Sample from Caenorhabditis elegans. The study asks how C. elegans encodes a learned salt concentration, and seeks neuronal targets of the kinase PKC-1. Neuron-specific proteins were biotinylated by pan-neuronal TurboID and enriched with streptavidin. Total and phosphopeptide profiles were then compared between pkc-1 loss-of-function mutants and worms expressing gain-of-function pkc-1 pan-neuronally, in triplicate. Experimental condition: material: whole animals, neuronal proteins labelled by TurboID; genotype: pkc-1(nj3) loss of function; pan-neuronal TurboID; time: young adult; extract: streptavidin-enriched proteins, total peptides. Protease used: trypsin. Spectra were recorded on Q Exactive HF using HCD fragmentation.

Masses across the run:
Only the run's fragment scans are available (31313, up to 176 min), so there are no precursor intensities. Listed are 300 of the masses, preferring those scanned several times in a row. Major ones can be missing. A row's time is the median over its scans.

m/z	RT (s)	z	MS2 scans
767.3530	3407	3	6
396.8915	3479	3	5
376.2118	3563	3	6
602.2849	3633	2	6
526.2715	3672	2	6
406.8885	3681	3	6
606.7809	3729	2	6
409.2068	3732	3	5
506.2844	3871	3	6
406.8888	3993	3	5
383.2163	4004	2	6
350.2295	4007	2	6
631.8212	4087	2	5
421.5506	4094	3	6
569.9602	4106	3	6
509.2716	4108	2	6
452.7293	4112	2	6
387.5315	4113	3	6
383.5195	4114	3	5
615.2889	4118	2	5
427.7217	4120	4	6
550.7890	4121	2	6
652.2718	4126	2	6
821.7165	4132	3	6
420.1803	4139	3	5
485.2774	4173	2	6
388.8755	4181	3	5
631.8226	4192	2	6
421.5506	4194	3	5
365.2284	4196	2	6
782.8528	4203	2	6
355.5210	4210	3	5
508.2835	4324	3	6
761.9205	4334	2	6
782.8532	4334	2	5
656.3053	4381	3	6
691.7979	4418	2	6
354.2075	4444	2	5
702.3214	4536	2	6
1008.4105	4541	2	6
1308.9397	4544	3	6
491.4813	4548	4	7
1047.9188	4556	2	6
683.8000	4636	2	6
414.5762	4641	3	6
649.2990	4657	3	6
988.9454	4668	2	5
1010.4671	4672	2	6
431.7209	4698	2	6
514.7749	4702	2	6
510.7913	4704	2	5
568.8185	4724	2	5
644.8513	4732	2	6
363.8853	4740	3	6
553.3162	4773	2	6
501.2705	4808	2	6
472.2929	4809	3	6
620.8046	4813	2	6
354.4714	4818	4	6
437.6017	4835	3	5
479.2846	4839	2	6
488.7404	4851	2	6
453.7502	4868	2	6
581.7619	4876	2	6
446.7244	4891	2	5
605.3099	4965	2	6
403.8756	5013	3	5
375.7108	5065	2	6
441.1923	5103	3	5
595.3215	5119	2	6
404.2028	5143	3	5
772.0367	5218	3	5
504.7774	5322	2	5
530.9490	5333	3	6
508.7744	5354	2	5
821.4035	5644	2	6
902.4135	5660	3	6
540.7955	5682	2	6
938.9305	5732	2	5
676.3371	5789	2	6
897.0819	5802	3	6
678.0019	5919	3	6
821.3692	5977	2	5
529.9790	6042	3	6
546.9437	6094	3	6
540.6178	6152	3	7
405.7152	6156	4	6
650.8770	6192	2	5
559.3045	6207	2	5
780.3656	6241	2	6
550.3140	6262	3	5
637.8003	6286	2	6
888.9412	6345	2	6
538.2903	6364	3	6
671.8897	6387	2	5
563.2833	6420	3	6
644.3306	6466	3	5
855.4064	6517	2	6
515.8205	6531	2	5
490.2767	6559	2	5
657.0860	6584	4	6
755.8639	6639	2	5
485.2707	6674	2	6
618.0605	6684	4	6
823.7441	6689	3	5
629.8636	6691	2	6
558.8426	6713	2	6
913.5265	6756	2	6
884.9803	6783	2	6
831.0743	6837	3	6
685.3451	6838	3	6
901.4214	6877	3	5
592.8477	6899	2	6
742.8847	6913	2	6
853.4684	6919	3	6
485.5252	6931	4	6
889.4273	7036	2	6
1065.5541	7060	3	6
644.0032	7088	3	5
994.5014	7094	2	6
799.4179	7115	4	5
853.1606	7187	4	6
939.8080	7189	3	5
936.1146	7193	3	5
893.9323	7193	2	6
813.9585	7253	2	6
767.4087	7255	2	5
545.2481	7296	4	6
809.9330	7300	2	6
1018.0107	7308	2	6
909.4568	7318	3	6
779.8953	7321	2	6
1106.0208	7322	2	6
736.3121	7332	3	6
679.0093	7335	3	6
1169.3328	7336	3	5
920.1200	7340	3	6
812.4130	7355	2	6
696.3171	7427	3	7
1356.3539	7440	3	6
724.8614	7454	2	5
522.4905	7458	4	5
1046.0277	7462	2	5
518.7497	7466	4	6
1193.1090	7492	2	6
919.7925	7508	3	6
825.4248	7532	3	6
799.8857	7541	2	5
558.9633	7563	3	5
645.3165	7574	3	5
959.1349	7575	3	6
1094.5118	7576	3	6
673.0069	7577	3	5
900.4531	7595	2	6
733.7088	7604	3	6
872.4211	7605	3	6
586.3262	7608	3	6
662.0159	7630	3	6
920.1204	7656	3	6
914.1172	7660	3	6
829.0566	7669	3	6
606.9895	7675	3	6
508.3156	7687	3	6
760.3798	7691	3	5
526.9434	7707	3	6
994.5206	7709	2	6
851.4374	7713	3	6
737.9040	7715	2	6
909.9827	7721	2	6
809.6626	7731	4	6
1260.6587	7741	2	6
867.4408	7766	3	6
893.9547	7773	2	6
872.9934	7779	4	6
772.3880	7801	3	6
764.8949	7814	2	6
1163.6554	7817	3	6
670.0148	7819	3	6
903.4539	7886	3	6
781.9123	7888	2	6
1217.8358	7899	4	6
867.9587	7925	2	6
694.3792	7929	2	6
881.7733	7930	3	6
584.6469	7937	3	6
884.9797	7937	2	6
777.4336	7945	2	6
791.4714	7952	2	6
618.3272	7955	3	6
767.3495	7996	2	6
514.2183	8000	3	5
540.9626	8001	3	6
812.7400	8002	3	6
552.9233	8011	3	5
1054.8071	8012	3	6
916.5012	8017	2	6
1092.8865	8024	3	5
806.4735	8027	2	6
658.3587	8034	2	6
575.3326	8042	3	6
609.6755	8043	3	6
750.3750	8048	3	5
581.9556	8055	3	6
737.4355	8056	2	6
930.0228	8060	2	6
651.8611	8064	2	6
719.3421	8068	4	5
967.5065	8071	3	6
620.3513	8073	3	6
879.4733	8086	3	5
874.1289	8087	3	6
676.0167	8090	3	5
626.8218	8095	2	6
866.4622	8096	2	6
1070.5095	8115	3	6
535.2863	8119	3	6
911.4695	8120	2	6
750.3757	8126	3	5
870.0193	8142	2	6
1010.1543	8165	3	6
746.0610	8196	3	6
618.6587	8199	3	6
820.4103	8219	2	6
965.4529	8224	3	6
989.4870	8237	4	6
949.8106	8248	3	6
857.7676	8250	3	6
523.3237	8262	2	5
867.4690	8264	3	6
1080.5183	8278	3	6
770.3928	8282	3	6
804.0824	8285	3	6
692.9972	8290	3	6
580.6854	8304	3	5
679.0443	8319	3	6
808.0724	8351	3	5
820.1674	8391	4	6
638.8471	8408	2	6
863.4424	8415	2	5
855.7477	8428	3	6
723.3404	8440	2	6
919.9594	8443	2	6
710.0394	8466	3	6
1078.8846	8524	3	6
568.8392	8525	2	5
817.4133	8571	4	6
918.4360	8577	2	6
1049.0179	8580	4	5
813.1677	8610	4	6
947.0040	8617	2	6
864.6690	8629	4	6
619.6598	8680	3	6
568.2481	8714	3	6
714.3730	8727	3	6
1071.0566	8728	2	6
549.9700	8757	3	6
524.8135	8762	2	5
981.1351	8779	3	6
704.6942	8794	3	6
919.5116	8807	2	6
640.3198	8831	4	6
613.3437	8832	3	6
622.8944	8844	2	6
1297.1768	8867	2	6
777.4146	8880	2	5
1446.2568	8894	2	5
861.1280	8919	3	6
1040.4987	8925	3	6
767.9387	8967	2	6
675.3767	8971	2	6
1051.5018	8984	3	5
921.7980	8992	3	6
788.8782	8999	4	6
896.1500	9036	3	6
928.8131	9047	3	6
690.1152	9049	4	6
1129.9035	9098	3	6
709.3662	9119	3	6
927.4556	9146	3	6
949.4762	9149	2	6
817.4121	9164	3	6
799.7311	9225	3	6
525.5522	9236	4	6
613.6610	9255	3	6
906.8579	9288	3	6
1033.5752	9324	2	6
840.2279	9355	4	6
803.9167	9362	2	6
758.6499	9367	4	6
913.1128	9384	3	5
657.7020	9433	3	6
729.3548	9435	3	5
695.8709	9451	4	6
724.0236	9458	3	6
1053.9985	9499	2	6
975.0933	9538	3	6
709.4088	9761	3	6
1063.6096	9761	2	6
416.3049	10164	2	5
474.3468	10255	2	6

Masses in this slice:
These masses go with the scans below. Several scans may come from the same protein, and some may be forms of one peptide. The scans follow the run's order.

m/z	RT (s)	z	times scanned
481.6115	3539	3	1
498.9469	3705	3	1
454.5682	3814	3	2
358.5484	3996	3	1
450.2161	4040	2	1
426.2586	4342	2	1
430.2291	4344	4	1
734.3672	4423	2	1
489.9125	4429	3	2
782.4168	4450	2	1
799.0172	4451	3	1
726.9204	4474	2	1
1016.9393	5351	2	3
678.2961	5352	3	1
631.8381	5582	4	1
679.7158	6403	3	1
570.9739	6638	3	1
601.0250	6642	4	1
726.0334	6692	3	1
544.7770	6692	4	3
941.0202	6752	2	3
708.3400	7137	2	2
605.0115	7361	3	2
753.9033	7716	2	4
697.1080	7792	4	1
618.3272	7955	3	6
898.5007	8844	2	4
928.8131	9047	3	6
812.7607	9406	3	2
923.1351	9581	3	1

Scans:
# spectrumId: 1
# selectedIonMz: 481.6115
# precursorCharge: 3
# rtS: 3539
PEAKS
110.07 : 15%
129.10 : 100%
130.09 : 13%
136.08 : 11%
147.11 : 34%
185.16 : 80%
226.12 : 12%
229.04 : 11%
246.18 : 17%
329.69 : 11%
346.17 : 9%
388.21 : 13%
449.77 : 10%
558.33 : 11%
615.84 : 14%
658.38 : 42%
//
Matched peaks: 147.11 = y1, 246.18 = y2, 658.38 = y6, 329.69 = y6²⁺, 558.33 = y10²⁺, 615.84 = y11²⁺, 129.10 = y1-H2O, 130.09 = y1-NH3, 185.16 = a2
Peptide: VIDKSNKPSVEVK
Probability correct: 90%

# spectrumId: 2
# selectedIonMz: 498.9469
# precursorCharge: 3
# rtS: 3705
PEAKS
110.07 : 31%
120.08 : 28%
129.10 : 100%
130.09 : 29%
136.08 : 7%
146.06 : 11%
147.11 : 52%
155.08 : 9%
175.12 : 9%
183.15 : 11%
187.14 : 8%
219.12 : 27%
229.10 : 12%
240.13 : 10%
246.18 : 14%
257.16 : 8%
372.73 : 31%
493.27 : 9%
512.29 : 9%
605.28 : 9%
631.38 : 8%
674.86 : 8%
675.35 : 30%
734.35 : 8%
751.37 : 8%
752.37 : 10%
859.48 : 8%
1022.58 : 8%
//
Matched peaks: 147.11 = y1, 246.18 = y2, 631.38 = y5, 372.73 = y6²⁺, 859.48 = y7, 257.16 = b2, 751.37 = b6, 674.86 = b11²⁺, 129.10 = y1-H2O, 130.09 = y1-NH3, 675.35 = y11-NH3²⁺, 240.13 = b2-NH3, 120.08 = b2-H2O²⁺, 734.35 = b6-NH3, 493.27 = precursor-NH3³⁺, 110.07 = immonium H
Peptide: KQELHDLKQEVK
Probability correct: 99%

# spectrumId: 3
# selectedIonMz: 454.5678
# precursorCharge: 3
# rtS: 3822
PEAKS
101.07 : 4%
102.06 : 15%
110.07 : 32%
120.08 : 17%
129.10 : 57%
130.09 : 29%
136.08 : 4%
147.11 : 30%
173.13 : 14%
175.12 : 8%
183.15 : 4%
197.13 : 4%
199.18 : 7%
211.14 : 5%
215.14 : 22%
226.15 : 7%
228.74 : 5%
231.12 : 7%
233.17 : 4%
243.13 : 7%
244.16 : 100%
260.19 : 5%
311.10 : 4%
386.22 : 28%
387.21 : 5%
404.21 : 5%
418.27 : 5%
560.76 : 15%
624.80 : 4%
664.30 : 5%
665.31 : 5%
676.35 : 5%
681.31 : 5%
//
Matched peaks: 147.11 = y1, 260.19 = y2, 418.27 = y4, 676.35 = y6, 560.76 = y9²⁺, 624.80 = y10²⁺, 129.10 = y1-H2O, 130.09 = y1-NH3, 102.06 = immonium E, 110.07 = immonium H, 120.08 = immonium F
Peptide: IKHFC[Carbamidomethyl]EEGTIK
Probability correct: 95%

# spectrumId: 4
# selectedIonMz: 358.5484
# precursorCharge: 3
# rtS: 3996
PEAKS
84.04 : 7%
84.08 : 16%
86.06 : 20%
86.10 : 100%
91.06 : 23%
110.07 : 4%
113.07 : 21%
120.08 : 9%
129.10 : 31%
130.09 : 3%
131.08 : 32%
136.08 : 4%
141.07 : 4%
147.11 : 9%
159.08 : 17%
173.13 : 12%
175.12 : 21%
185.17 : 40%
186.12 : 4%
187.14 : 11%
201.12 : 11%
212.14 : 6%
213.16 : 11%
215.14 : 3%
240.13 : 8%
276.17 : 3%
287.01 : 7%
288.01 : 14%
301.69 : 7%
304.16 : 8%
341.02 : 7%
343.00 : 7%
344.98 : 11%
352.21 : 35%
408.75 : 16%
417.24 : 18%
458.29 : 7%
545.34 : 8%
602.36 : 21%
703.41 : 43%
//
Matched peaks: 175.12 = y1, 304.16 = y2, 417.24 = y3, 545.34 = y4, 602.36 = y5, 301.69 = y5²⁺, 703.41 = y6, 352.21 = y6²⁺, 408.75 = y7²⁺, 458.29 = y8²⁺, 159.08 = b2, 141.07 = b2-H2O, 240.13 = b3-H2O, 131.08 = a2, 173.13 = internal-TV-CO, 185.17 = internal-VI-CO, 186.12 = internal-GK, 187.14 = internal-IT-CO, 201.12 = internal-TV, 213.16 = internal-VI, 215.14 = internal-IT, 84.04 = immonium E-H2O, 84.08 = immonium K-NH3, 86.10 = immonium L/I
Peptide: GTVITGKLER
Probability correct: 99%

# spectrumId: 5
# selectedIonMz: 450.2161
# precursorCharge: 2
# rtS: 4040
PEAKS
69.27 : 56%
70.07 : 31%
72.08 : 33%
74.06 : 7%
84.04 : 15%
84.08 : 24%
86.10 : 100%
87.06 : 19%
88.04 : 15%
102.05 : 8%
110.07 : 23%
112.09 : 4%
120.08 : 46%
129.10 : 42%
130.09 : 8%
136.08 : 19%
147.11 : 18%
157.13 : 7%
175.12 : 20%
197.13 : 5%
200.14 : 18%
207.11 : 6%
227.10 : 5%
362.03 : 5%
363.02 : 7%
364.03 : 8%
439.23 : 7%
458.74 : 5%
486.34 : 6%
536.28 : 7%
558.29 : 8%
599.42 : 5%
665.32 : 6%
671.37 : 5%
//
Matched peaks: none made
Peptide: no peptide assigned

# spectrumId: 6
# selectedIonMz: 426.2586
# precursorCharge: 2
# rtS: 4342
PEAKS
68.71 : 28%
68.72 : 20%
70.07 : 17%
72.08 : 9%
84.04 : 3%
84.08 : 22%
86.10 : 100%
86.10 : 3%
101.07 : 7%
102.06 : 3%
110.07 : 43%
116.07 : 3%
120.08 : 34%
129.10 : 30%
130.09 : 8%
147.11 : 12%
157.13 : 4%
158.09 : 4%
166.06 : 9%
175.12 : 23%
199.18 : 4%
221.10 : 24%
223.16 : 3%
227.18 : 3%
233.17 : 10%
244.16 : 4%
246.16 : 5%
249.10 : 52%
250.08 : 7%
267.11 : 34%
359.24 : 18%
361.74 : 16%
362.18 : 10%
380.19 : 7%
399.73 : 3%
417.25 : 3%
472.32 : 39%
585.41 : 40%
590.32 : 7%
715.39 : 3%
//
Matched peaks: 175.12 = y1, 246.16 = y2, 359.24 = y3, 472.32 = y4, 585.41 = y5, 361.74 = y6²⁺, 267.11 = b2, 380.19 = b3, 158.09 = y1-NH3, 249.10 = b2-H2O, 362.18 = b3-H2O, 102.06 = a1, 417.25 = precursor-H2O²⁺, 199.18 = internal-LL-CO, 227.18 = internal-LL, 84.04 = immonium E-H2O, 86.10 = immonium L/I, 110.07 = immonium H
Peptide: EHLLLAR
Probability correct: 99%

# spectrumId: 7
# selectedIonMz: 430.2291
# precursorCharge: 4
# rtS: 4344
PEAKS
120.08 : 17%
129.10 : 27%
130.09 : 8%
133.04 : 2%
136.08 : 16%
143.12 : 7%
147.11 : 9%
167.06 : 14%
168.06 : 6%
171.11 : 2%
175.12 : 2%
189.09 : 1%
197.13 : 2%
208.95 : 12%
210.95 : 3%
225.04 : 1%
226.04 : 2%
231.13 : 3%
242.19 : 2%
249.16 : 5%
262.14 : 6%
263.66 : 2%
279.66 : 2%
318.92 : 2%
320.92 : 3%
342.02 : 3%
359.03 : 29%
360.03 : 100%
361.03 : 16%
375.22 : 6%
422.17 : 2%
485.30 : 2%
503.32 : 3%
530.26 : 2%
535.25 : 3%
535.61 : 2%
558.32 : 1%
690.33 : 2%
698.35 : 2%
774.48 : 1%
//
Matched peaks: 147.11 = y1, 262.14 = y2, 375.22 = y3, 503.32 = y4, 774.48 = y7, 535.61 = y13³⁺, 242.19 = b2, 263.66 = b4²⁺, 129.10 = y1-H2O, 130.09 = y1-NH3, 485.30 = y4-H2O, 120.08 = immonium F, 133.04 = immonium C(cam)
Peptide: IKHFC[Carbamidomethyl]EEGTIKLDK
Probability correct: 99%

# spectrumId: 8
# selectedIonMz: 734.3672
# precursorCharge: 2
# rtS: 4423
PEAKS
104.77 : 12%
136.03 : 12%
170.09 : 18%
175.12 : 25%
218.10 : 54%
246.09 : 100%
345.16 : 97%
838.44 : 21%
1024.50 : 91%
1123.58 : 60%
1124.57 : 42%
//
Matched peaks: 175.12 = y1, 838.44 = y7, 1024.50 = y9, 1123.58 = y10, 246.09 = b2, 345.16 = b3, 218.10 = a2
Peptide: NMVVGESVYGEKR
Probability correct: 90%

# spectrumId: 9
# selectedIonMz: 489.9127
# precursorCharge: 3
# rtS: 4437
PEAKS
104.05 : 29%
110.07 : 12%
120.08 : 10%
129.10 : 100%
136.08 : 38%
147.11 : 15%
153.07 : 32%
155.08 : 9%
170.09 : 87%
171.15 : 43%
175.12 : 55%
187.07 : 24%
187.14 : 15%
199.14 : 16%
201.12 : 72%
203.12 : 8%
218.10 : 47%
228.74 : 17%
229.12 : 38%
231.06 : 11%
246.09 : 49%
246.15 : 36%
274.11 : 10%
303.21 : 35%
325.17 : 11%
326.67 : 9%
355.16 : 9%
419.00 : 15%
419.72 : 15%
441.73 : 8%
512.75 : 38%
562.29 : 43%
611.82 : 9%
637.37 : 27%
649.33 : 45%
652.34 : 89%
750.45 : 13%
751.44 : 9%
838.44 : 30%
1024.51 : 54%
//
Same neutral mass as scan 8, at another charge and at about the same time. Recurring here: scan 8's b2, y1, y7 and y9.
Matched peaks: 175.12 = y1, 303.21 = y2, 652.34 = y5, 326.67 = y5²⁺, 838.44 = y7, 419.72 = y7²⁺, 1024.51 = y9, 512.75 = y9²⁺, 562.29 = y10²⁺, 611.82 = y11²⁺, 246.09 = b2, 218.10 = a2, 171.15 = internal-VV-CO, 187.07 = internal-GE, 199.14 = internal-VV, 274.11 = internal-GES, 104.05 = immonium M, 136.08 = immonium Y
Peptide: NMVVGESVYGEKR
Probability correct: 99%

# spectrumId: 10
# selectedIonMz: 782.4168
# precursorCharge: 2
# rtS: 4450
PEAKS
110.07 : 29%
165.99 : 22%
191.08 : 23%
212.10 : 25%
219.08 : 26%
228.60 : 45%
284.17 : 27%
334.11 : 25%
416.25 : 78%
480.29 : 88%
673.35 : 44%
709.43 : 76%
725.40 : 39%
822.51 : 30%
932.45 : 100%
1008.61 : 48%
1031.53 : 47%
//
Matched peaks: 284.17 = y2, 480.29 = y4, 709.43 = y6, 822.51 = y7, 1008.61 = y8, 725.40 = y12²⁺, 212.10 = b2, 110.07 = immonium H
Peptide: NPDTQWITKPVHK
Probability correct: 99%
Looks chimeric with: M[Oxidation]ADEAVC[Carbamidomethyl]VGEAPTAK [z=2] - 219.08 = b2, 334.11 = b3, 416.25 = y4, 673.35 = y7, 932.45 = y9

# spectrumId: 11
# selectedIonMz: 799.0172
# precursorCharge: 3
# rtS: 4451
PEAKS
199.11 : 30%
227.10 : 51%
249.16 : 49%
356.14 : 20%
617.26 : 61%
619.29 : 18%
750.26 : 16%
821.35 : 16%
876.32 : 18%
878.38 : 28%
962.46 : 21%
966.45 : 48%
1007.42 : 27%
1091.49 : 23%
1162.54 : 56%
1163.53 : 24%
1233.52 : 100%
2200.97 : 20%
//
Matched peaks: 619.29 = y5, 821.35 = y7, 878.38 = y8, 1007.42 = y9, 1233.52 = y11, 617.26 = y11²⁺, 962.46 = b10, 1091.49 = b11, 1162.54 = b12, 249.16 = a2, 199.11 = internal-PE-CO, 227.10 = internal-PE, 356.14 = internal-PEE
Peptide: LYKDAGAGGEEAPEEGSDDKDEL
Probability correct: 90%

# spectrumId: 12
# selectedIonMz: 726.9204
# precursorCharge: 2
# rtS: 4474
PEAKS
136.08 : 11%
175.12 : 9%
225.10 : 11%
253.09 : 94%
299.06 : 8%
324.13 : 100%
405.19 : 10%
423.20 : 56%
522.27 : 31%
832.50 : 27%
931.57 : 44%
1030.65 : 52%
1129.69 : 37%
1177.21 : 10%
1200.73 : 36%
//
Matched peaks: 832.50 = y7, 931.57 = y8, 1030.65 = y9, 1129.69 = y10, 1200.73 = y11, 253.09 = b2, 324.13 = b3, 423.20 = b4, 522.27 = b5, 405.19 = b4-H2O, 225.10 = a2, 136.08 = immonium Y
Peptide: DHAVVVAVYRPVK
Probability correct: 90%

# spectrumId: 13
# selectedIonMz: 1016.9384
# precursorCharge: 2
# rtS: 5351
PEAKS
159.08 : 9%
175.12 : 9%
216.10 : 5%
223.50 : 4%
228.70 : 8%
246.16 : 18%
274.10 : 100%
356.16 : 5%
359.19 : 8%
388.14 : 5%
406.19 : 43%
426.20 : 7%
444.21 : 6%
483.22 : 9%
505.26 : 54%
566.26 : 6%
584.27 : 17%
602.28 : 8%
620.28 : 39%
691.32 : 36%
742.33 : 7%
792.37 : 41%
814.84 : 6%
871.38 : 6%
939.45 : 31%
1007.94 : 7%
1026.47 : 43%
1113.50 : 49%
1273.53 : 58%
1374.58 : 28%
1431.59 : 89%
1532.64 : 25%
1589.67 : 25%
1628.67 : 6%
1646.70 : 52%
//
Matched peaks: 175.12 = y1, 246.16 = y2, 406.19 = y3, 505.26 = y4, 620.28 = y5, 691.32 = y6, 792.37 = y7, 939.45 = y8, 1026.47 = y9, 1113.50 = y10, 1273.53 = y11, 1374.58 = y12, 1431.59 = y13, 1532.64 = y14, 1589.67 = y15, 1646.70 = y16, 159.08 = b2, 274.10 = b3, 444.21 = b5, 602.28 = b7, 1628.67 = y16-H2O, 814.84 = y16-H2O²⁺, 871.38 = y17-H2O²⁺, 426.20 = b5-H2O, 483.22 = b6-H2O, 584.27 = b7-H2O, 742.33 = b9-H2O, 1007.94 = precursor-H2O²⁺, 216.10 = internal-GGT
Peptide: TGDLGGTGTC[Carbamidomethyl]SSFTADVC[Carbamidomethyl]AR
Probability correct: 99%

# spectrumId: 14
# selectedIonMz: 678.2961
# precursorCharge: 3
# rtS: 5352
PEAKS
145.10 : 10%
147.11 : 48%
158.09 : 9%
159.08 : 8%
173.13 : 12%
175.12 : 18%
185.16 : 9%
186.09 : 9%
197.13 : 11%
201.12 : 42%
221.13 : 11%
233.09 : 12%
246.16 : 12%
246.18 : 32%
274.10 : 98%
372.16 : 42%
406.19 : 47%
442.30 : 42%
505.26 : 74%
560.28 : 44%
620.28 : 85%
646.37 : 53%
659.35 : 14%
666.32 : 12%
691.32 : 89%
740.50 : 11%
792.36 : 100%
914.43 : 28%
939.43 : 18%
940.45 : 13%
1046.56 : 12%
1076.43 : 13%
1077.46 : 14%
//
Same neutral mass as scan 13, at another charge and at about the same time. Recurring here: that scan's y1, y2, y3, y4, y5, y6, y7 and y8.
Matched peaks: 175.12 = y1, 246.16 = y2, 406.19 = y3, 505.26 = y4, 620.28 = y5, 691.32 = y6, 792.36 = y7, 939.43 = y8, 159.08 = b2, 274.10 = b3, 158.09 = y1-NH3, 1076.43 = b12-H2O
Peptide: TGDLGGTGTC[Carbamidomethyl]SSFTADVC[Carbamidomethyl]AR
Probability correct: 99%

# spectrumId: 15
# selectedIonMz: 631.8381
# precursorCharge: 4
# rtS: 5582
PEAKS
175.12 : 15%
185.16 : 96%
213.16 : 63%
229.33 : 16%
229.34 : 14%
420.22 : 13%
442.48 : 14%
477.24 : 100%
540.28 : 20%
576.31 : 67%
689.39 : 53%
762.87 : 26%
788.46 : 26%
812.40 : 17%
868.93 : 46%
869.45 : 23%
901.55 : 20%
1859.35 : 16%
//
Matched peaks: 175.12 = y1, 420.22 = y4, 477.24 = y5, 576.31 = y6, 689.39 = y7, 788.46 = y8, 901.55 = y9, 213.16 = b2, 812.40 = b14²⁺, 868.93 = b15²⁺, 185.16 = a2
Peptide: VLEDSDLKKDDVHEIVLVGGSTR
Probability correct: 90%

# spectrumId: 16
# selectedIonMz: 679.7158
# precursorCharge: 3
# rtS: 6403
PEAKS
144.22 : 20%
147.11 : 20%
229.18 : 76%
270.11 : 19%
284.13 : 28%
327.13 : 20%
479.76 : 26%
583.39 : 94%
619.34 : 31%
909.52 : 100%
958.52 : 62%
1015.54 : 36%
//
Matched peaks: 147.11 = y1, 619.34 = y6, 958.52 = y9, 479.76 = y9²⁺, 1015.54 = y10, 583.39 = b5, 909.52 = b9, 270.11 = internal-PGD, 284.13 = internal-GPE, 327.13 = internal-PGDG
Peptide: RVTLIPGDGIGPEISASVQK
Probability correct: 90%

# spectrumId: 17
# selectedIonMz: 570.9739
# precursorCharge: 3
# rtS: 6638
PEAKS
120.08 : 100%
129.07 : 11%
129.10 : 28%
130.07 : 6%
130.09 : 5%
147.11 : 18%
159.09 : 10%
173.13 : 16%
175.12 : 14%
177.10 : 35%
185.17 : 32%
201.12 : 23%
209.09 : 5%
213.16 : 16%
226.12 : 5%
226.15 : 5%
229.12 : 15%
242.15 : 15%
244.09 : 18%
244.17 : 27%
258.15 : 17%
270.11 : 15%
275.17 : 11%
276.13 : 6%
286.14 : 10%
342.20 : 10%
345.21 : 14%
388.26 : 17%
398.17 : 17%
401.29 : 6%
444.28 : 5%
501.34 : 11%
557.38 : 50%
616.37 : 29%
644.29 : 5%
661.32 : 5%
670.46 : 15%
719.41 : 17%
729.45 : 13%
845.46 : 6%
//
Matched peaks: 175.12 = y1, 401.29 = y3, 557.38 = y5, 670.46 = y6, 201.12 = b2, 644.29 = b6, 173.13 = a2
Peptide: TVDQAEPGDQLGVLLR
Probability correct: 90%
Looks chimeric with: VLNKFDAGFFQVTPK [z=3] - 147.11 = y1, 213.16 = b2, 244.17 = y2, 345.21 = y3, 444.28 = y4, 719.41 = y6, 845.46 = b8

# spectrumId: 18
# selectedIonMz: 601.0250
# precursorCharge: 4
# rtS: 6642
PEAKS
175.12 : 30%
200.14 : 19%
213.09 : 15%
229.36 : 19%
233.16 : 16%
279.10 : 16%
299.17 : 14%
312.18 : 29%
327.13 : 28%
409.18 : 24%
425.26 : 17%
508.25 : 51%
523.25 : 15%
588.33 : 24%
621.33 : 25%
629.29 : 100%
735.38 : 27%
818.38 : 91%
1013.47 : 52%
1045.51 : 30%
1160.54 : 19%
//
Matched peaks: 175.12 = y1, 312.18 = y2, 425.26 = y3, 588.33 = y4, 818.38 = y6, 1045.51 = y8, 523.25 = y8²⁺, 1160.54 = y9, 629.29 = y10²⁺, 409.18 = b4, 508.25 = b5, 621.33 = b6, 735.38 = b7, 1013.47 = b9, 213.09 = internal-PD, 279.10 = internal-YD, 327.13 = internal-PDN
Peptide: GVDHVINYDMPDNIDDYIHR
Probability correct: 99%

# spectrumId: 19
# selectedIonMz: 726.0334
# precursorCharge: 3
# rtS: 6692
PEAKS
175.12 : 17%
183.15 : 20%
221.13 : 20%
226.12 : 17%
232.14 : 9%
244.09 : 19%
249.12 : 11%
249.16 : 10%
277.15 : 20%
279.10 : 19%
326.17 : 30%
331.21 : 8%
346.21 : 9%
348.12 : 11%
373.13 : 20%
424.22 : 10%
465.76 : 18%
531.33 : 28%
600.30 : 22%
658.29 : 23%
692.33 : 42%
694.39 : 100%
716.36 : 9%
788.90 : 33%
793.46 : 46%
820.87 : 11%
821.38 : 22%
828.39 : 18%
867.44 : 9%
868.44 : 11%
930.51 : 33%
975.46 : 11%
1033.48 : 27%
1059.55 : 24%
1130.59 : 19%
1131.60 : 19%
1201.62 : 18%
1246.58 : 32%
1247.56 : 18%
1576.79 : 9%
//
Matched peaks: 175.12 = y1, 232.14 = y2, 331.21 = y3, 531.33 = y5, 694.39 = y6, 793.46 = y7, 930.51 = y8, 465.76 = y8²⁺, 1059.55 = y9, 1130.59 = y10, 1201.62 = y11, 1576.79 = y14, 788.90 = y14²⁺, 600.30 = b5, 828.39 = b7, 975.46 = b8, 1246.58 = b11, 692.33 = b12²⁺, 244.09 = internal-NE, 373.13 = internal-NEE, 1131.60 = y10+i
Peptide: KVNEEPMFAAEHVYSIVGR
Probability correct: 99%

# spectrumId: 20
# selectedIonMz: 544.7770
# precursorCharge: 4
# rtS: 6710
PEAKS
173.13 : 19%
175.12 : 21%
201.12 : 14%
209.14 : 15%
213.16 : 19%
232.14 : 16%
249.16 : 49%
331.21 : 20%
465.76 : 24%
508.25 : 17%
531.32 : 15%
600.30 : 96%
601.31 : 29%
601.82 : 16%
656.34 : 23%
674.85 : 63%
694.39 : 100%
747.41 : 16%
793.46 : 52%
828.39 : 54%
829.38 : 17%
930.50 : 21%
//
The same neutral mass as scan 19, in a different charge state and at about the same time. Recurring here: that scan's b7, y1, y2, y3, y5, y6, y7 and y8²⁺.
Matched peaks: 175.12 = y1, 232.14 = y2, 331.21 = y3, 531.32 = y5, 694.39 = y6, 793.46 = y7, 465.76 = y8²⁺, 601.31 = y11²⁺, 674.85 = y12²⁺, 600.30 = b5, 828.39 = b7, 173.13 = internal-SI-CO, 201.12 = internal-SI, 213.16 = internal-IV
Peptide: KVNEEPMFAAEHVYSIVGR
Probability correct: 99%

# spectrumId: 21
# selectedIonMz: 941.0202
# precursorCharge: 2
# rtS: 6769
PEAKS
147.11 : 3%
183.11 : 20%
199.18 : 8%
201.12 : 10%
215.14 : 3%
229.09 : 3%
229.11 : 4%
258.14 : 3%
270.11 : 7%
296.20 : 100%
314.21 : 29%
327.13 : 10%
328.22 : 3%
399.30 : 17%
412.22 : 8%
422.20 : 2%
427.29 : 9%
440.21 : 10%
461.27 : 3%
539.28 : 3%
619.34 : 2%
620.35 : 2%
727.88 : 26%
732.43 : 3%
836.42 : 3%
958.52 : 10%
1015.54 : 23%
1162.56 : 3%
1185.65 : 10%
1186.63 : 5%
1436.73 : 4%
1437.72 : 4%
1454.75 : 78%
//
Against scan 16, this peptide measures about 156.10 Da lighter. Recurring here: scan 16's y1, y6, y9 and y10. Shifted by that mass: that scan's b5 to 427.29 (b4 here).
Matched peaks: 147.11 = y1, 461.27 = y4, 619.34 = y6, 732.43 = y7, 958.52 = y9, 1015.54 = y10, 1185.65 = y12, 1454.75 = y15, 727.88 = y15²⁺, 201.12 = b2, 314.21 = b3, 427.29 = b4, 258.14 = y2-NH3, 1436.73 = y15-H2O, 1437.72 = y15-NH3, 183.11 = b2-H2O, 296.20 = b3-H2O, 399.30 = a4, 215.14 = internal-TL, 270.11 = internal-PGD, 327.13 = internal-PGDG, 328.22 = internal-TLI, 440.21 = internal-PGDGI
Peptide: VTLIPGDGIGPEISASVQK
Probability correct: 99%

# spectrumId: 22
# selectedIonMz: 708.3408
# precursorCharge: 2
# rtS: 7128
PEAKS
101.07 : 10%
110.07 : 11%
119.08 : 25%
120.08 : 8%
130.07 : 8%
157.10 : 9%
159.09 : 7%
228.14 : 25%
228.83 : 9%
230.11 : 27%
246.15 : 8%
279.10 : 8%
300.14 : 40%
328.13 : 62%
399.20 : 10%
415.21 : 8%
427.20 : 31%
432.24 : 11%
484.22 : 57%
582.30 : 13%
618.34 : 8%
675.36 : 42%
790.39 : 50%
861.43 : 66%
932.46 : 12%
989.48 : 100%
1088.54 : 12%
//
Matched peaks: 246.15 = y2, 432.24 = y3, 618.34 = y5, 675.36 = y6, 790.39 = y7, 861.43 = y8, 932.46 = y9, 989.48 = y10, 1088.54 = y11, 328.13 = b3, 427.20 = b4, 484.22 = b5, 415.21 = y3-NH3, 300.14 = a3, 399.20 = a4, 157.10 = internal-VG, 228.14 = internal-VGA, 159.09 = immonium W
Peptide: C[Pyro-carbamidomethyl]AIVGAADGSVWAR
Probability correct: 70%
Competing matches: something else - 30%

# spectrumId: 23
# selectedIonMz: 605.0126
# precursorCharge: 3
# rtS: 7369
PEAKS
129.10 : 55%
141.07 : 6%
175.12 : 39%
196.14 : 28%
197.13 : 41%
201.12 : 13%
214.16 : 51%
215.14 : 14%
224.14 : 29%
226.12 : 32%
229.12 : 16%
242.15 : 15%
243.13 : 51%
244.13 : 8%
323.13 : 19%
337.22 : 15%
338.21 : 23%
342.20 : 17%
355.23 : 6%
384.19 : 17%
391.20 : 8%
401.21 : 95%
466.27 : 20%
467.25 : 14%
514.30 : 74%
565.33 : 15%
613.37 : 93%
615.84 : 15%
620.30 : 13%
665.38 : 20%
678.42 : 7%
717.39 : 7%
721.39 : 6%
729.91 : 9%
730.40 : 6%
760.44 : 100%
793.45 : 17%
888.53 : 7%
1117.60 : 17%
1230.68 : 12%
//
Matched peaks: 175.12 = y1, 401.21 = y3, 514.30 = y4, 613.37 = y5, 760.44 = y6, 888.53 = y7, 1117.60 = y9, 1230.68 = y10, 615.84 = y10²⁺, 665.38 = y11²⁺, 729.91 = y12²⁺, 242.15 = b2, 355.23 = b3, 384.19 = y3-NH3, 721.39 = y12-NH3²⁺, 224.14 = b2-H2O, 337.22 = b3-H2O, 338.21 = b3-NH3, 466.27 = b4-H2O, 467.25 = b4-NH3, 565.33 = b5-H2O, 678.42 = b6-H2O, 793.45 = b7-H2O, 214.16 = a2, 201.12 = internal-EV-CO, 215.14 = internal-LE-CO, 229.12 = internal-EV, 243.13 = internal-LE, 342.20 = internal-LEV
Peptide: QLLEVLDNKFVIPER
Probability correct: 99%

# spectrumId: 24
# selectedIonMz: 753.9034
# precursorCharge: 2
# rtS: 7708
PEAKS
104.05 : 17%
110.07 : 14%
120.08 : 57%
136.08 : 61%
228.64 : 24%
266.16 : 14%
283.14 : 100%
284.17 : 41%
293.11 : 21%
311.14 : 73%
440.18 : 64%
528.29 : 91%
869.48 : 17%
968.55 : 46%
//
Matched peaks: 284.17 = y2, 528.29 = y4, 869.48 = y7, 968.55 = y8, 311.14 = b2, 440.18 = b3, 266.16 = y2-H2O, 283.14 = a2, 293.11 = internal-YE, 110.07 = immonium H, 120.08 = immonium F, 136.08 = immonium Y
Peptide: FYEVVLIDPFHK
Probability correct: 99%

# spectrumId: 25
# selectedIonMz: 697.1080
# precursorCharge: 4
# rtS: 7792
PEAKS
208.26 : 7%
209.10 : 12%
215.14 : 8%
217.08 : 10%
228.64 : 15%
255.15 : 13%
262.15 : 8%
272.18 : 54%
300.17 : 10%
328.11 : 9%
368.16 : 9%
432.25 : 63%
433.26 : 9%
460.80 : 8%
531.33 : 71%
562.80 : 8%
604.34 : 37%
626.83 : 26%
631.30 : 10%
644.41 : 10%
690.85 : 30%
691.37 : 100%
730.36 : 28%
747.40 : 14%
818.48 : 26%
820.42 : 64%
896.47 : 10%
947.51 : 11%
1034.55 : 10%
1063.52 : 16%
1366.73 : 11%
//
Matched peaks: 432.25 = y4, 531.33 = y5, 644.41 = y6, 818.48 = y8, 947.51 = y9, 209.10 = b2, 631.30 = b6, 730.36 = b7, 562.80 = b11²⁺, 626.83 = b12²⁺, 690.85 = b13²⁺, 747.40 = b14²⁺, 217.08 = internal-SE
Peptide: AHIDGHVPSPLQQLSEEESSIVGTVR
Probability correct: 90%
Looks chimeric with: WLEGDKLITTLESGSVVSR [z=3] - 262.15 = y2, 300.17 = b2, 604.34 = y6, 691.37 = y7, 820.42 = y8, 1034.55 = y10

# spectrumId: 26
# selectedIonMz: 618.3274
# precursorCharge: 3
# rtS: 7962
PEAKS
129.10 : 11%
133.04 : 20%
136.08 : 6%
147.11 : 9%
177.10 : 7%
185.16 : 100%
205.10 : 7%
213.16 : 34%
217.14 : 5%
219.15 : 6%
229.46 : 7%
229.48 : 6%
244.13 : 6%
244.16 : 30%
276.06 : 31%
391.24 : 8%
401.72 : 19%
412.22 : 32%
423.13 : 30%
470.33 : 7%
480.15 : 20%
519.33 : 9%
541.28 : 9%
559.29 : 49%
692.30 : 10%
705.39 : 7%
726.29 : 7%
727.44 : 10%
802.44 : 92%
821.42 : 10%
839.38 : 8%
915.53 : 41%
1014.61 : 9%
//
Matched peaks: 147.11 = y1, 244.16 = y2, 391.24 = y3, 519.33 = y4, 705.39 = y6, 802.44 = y7, 401.72 = y7²⁺, 915.53 = y8, 1014.61 = y9, 213.16 = b2, 692.30 = b6, 839.38 = b7, 129.10 = y1-H2O, 185.16 = a2, 177.10 = internal-GF-CO, 205.10 = internal-GF, 244.13 = internal-DK, 276.06 = internal-C[Carbamidomethyl]D, 412.22 = internal-PADK, 423.13 = internal-FC[Carbamidomethyl]D, 480.15 = internal-GFC[Carbamidomethyl]D, 559.29 = internal-PADKF, 133.04 = immonium C(cam)
Peptide: VLGFC[Carbamidomethyl]DFVLPADKFPK
Probability correct: 99%

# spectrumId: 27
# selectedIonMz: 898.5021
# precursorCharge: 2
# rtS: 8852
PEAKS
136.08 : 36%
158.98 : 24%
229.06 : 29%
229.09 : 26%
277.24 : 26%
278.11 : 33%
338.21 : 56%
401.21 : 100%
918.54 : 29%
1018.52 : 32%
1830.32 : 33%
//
Matched peaks: 401.21 = y3, 338.21 = b3
Peptide: [Gln->pyro-Glu]-QLLEVLDNKFVIPER
Probability correct: 60%
Competing matches: something else - 40%

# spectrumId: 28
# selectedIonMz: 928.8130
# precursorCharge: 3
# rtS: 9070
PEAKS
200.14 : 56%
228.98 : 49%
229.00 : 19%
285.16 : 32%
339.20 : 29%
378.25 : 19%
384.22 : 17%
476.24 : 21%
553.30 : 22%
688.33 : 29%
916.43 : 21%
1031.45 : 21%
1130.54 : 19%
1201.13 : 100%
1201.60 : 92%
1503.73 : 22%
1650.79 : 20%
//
Matched peaks: 476.24 = y4, 688.33 = y6, 916.43 = y8, 1031.45 = y9, 1130.54 = y10, 1503.73 = y13, 1650.79 = y14, 1201.13 = y21²⁺, 285.16 = b3, 384.22 = b4, 200.14 = a2, 553.30 = internal-PLDNI
Peptide: QVGVPLDNIVVFMNKVDEVPDAETR
Probability correct: 90%

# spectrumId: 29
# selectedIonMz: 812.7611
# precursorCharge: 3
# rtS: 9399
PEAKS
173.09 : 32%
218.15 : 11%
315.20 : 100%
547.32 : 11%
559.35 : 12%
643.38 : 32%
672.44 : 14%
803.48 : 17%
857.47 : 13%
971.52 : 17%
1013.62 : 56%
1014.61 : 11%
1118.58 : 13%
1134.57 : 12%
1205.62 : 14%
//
Matched peaks: 218.15 = y2, 315.20 = y3, 643.38 = y6, 857.47 = y8, 971.52 = y9, 1118.58 = y10, 1134.57 = b10, 1205.62 = b11
Peptide: ASEEELKTFVALFNDVTQVPAK
Probability correct: 90%

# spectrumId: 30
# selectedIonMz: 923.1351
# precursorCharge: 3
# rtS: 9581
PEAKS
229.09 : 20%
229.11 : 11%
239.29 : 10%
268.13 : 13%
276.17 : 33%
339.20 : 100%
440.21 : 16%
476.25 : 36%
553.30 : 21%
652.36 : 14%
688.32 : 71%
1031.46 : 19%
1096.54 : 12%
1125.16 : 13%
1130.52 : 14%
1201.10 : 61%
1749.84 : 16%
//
Against scan 28, the neutral mass is about 17.03 Da lighter. The peaks in common include that scan's y4, y6, y9, y10 and y21²⁺. Shifted by that mass: that scan's b3 to 268.13.
Matched peaks: 276.17 = y2, 476.25 = y4, 688.32 = y6, 1031.46 = y9, 1130.52 = y10, 1749.84 = y15, 1201.10 = y21²⁺, 268.13 = b3, 440.21 = internal-PLDN, 553.30 = internal-PLDNI, 652.36 = internal-PLDNIV
Peptide: [Gln->pyro-Glu]-QVGVPLDNIVVFMNKVDEVPDAETR
Probability correct: 90%

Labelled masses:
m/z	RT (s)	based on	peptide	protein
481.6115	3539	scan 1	VIDKSNKPSVEVK	hsp-3
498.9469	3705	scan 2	KQELHDLKQEVK	eat-6
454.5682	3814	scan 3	IKHFC[Carbamidomethyl]EEGTIK	glh-1 (or a close relative)
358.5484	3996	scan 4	GTVITGKLER	tufm-1
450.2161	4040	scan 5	unassigned	-
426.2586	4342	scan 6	EHLLLAR	tufm-1
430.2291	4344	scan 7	IKHFC[Carbamidomethyl]EEGTIKLDK	glh-1 (or a close relative)
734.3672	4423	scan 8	NMVVGESVYGEKR	fib-1
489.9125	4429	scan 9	NMVVGESVYGEKR	fib-1
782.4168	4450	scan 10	NPDTQWITKPVHK	rpl-15
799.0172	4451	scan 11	LYKDAGAGGEEAPEEGSDDKDEL	hsp-3
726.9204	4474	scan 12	DHAVVVAVYRPVK	fib-1
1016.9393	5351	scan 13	TGDLGGTGTC[Carbamidomethyl]SSFTADVC[Carbamidomethyl]AR	idha-1
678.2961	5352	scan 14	TGDLGGTGTC[Carbamidomethyl]SSFTADVC[Carbamidomethyl]AR	idha-1
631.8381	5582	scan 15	VLEDSDLKKDDVHEIVLVGGSTR	hsp-3
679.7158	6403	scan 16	RVTLIPGDGIGPEISASVQK	idha-1
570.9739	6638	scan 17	TVDQAEPGDQLGVLLR	tufm-1
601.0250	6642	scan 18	GVDHVINYDMPDNIDDYIHR	glh-1 (or a close relative)
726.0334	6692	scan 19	KVNEEPMFAAEHVYSIVGR	tufm-1
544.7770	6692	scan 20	KVNEEPMFAAEHVYSIVGR	tufm-1
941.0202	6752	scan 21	VTLIPGDGIGPEISASVQK	idha-1
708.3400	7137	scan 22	C[Pyro-carbamidomethyl]AIVGAADGSVWAR (uncertain)	pfn-1, if the peptide is right
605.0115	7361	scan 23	QLLEVLDNKFVIPER	tufm-1
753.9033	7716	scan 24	FYEVVLIDPFHK	rpl-15
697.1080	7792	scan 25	AHIDGHVPSPLQQLSEEESSIVGTVR	acdh-3
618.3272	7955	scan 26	VLGFC[Carbamidomethyl]DFVLPADKFPK	eat-6
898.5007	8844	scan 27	[Gln->pyro-Glu]-QLLEVLDNKFVIPER (uncertain)	tufm-1, if the peptide is right
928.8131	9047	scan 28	QVGVPLDNIVVFMNKVDEVPDAETR	tufm-1
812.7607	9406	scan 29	ASEEELKTFVALFNDVTQVPAK	pfn-1
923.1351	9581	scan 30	[Gln->pyro-Glu]-QVGVPLDNIVVFMNKVDEVPDAETR	tufm-1

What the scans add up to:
- Scans 1, 11 and 15: 3 peptides of Heat shock 70 kDa protein C (hsp-3, P27420). These scans cover residues 125-137, 350-372 and 639-661 of its 661 residues.
- Scans 2 and 26: 2 peptides of Sodium/potassium-transporting ATPase subunit alpha (eat-6, P90735). These scans cover residues 7-18 and 525-540 of its 996 residues.
- Scans 3, 7 and 18: 3 peptides of ATP-dependent RNA helicase glh-1 (glh-1, P34689). These scans cover residues 479-492 and 674-693 of its 763 residues. Each could also come from a close relative.
- Scans 4, 6, 17, 19, 20, 23, 28 and 30: 6 peptides of Elongation factor Tu, mitochondrial (tufm-1, G5ECM6). These scans cover residues 156-187, 233-276 and 310-325 of its 496 residues. Scan 27 may belong here too.
- Scans 8, 9 and 12: 2 peptides of rRNA 2'-O-methyltransferase fibrillarin (fib-1, Q22053). These scans cover residues 141-153 and 336-348 of its 352 residues.
- Scans 10 and 24: 2 peptides of Large ribosomal subunit protein eL15 (rpl-15, P91374). These scans cover residues 129-140 and 145-157 of its 204 residues.
- Scans 13, 14, 16 and 21: 3 peptides of Probable isocitrate dehydrogenase [NAD] subunit alpha, mitochondrial (idha-1, Q93714). These scans cover residues 26-45 and 334-353 of its 358 residues.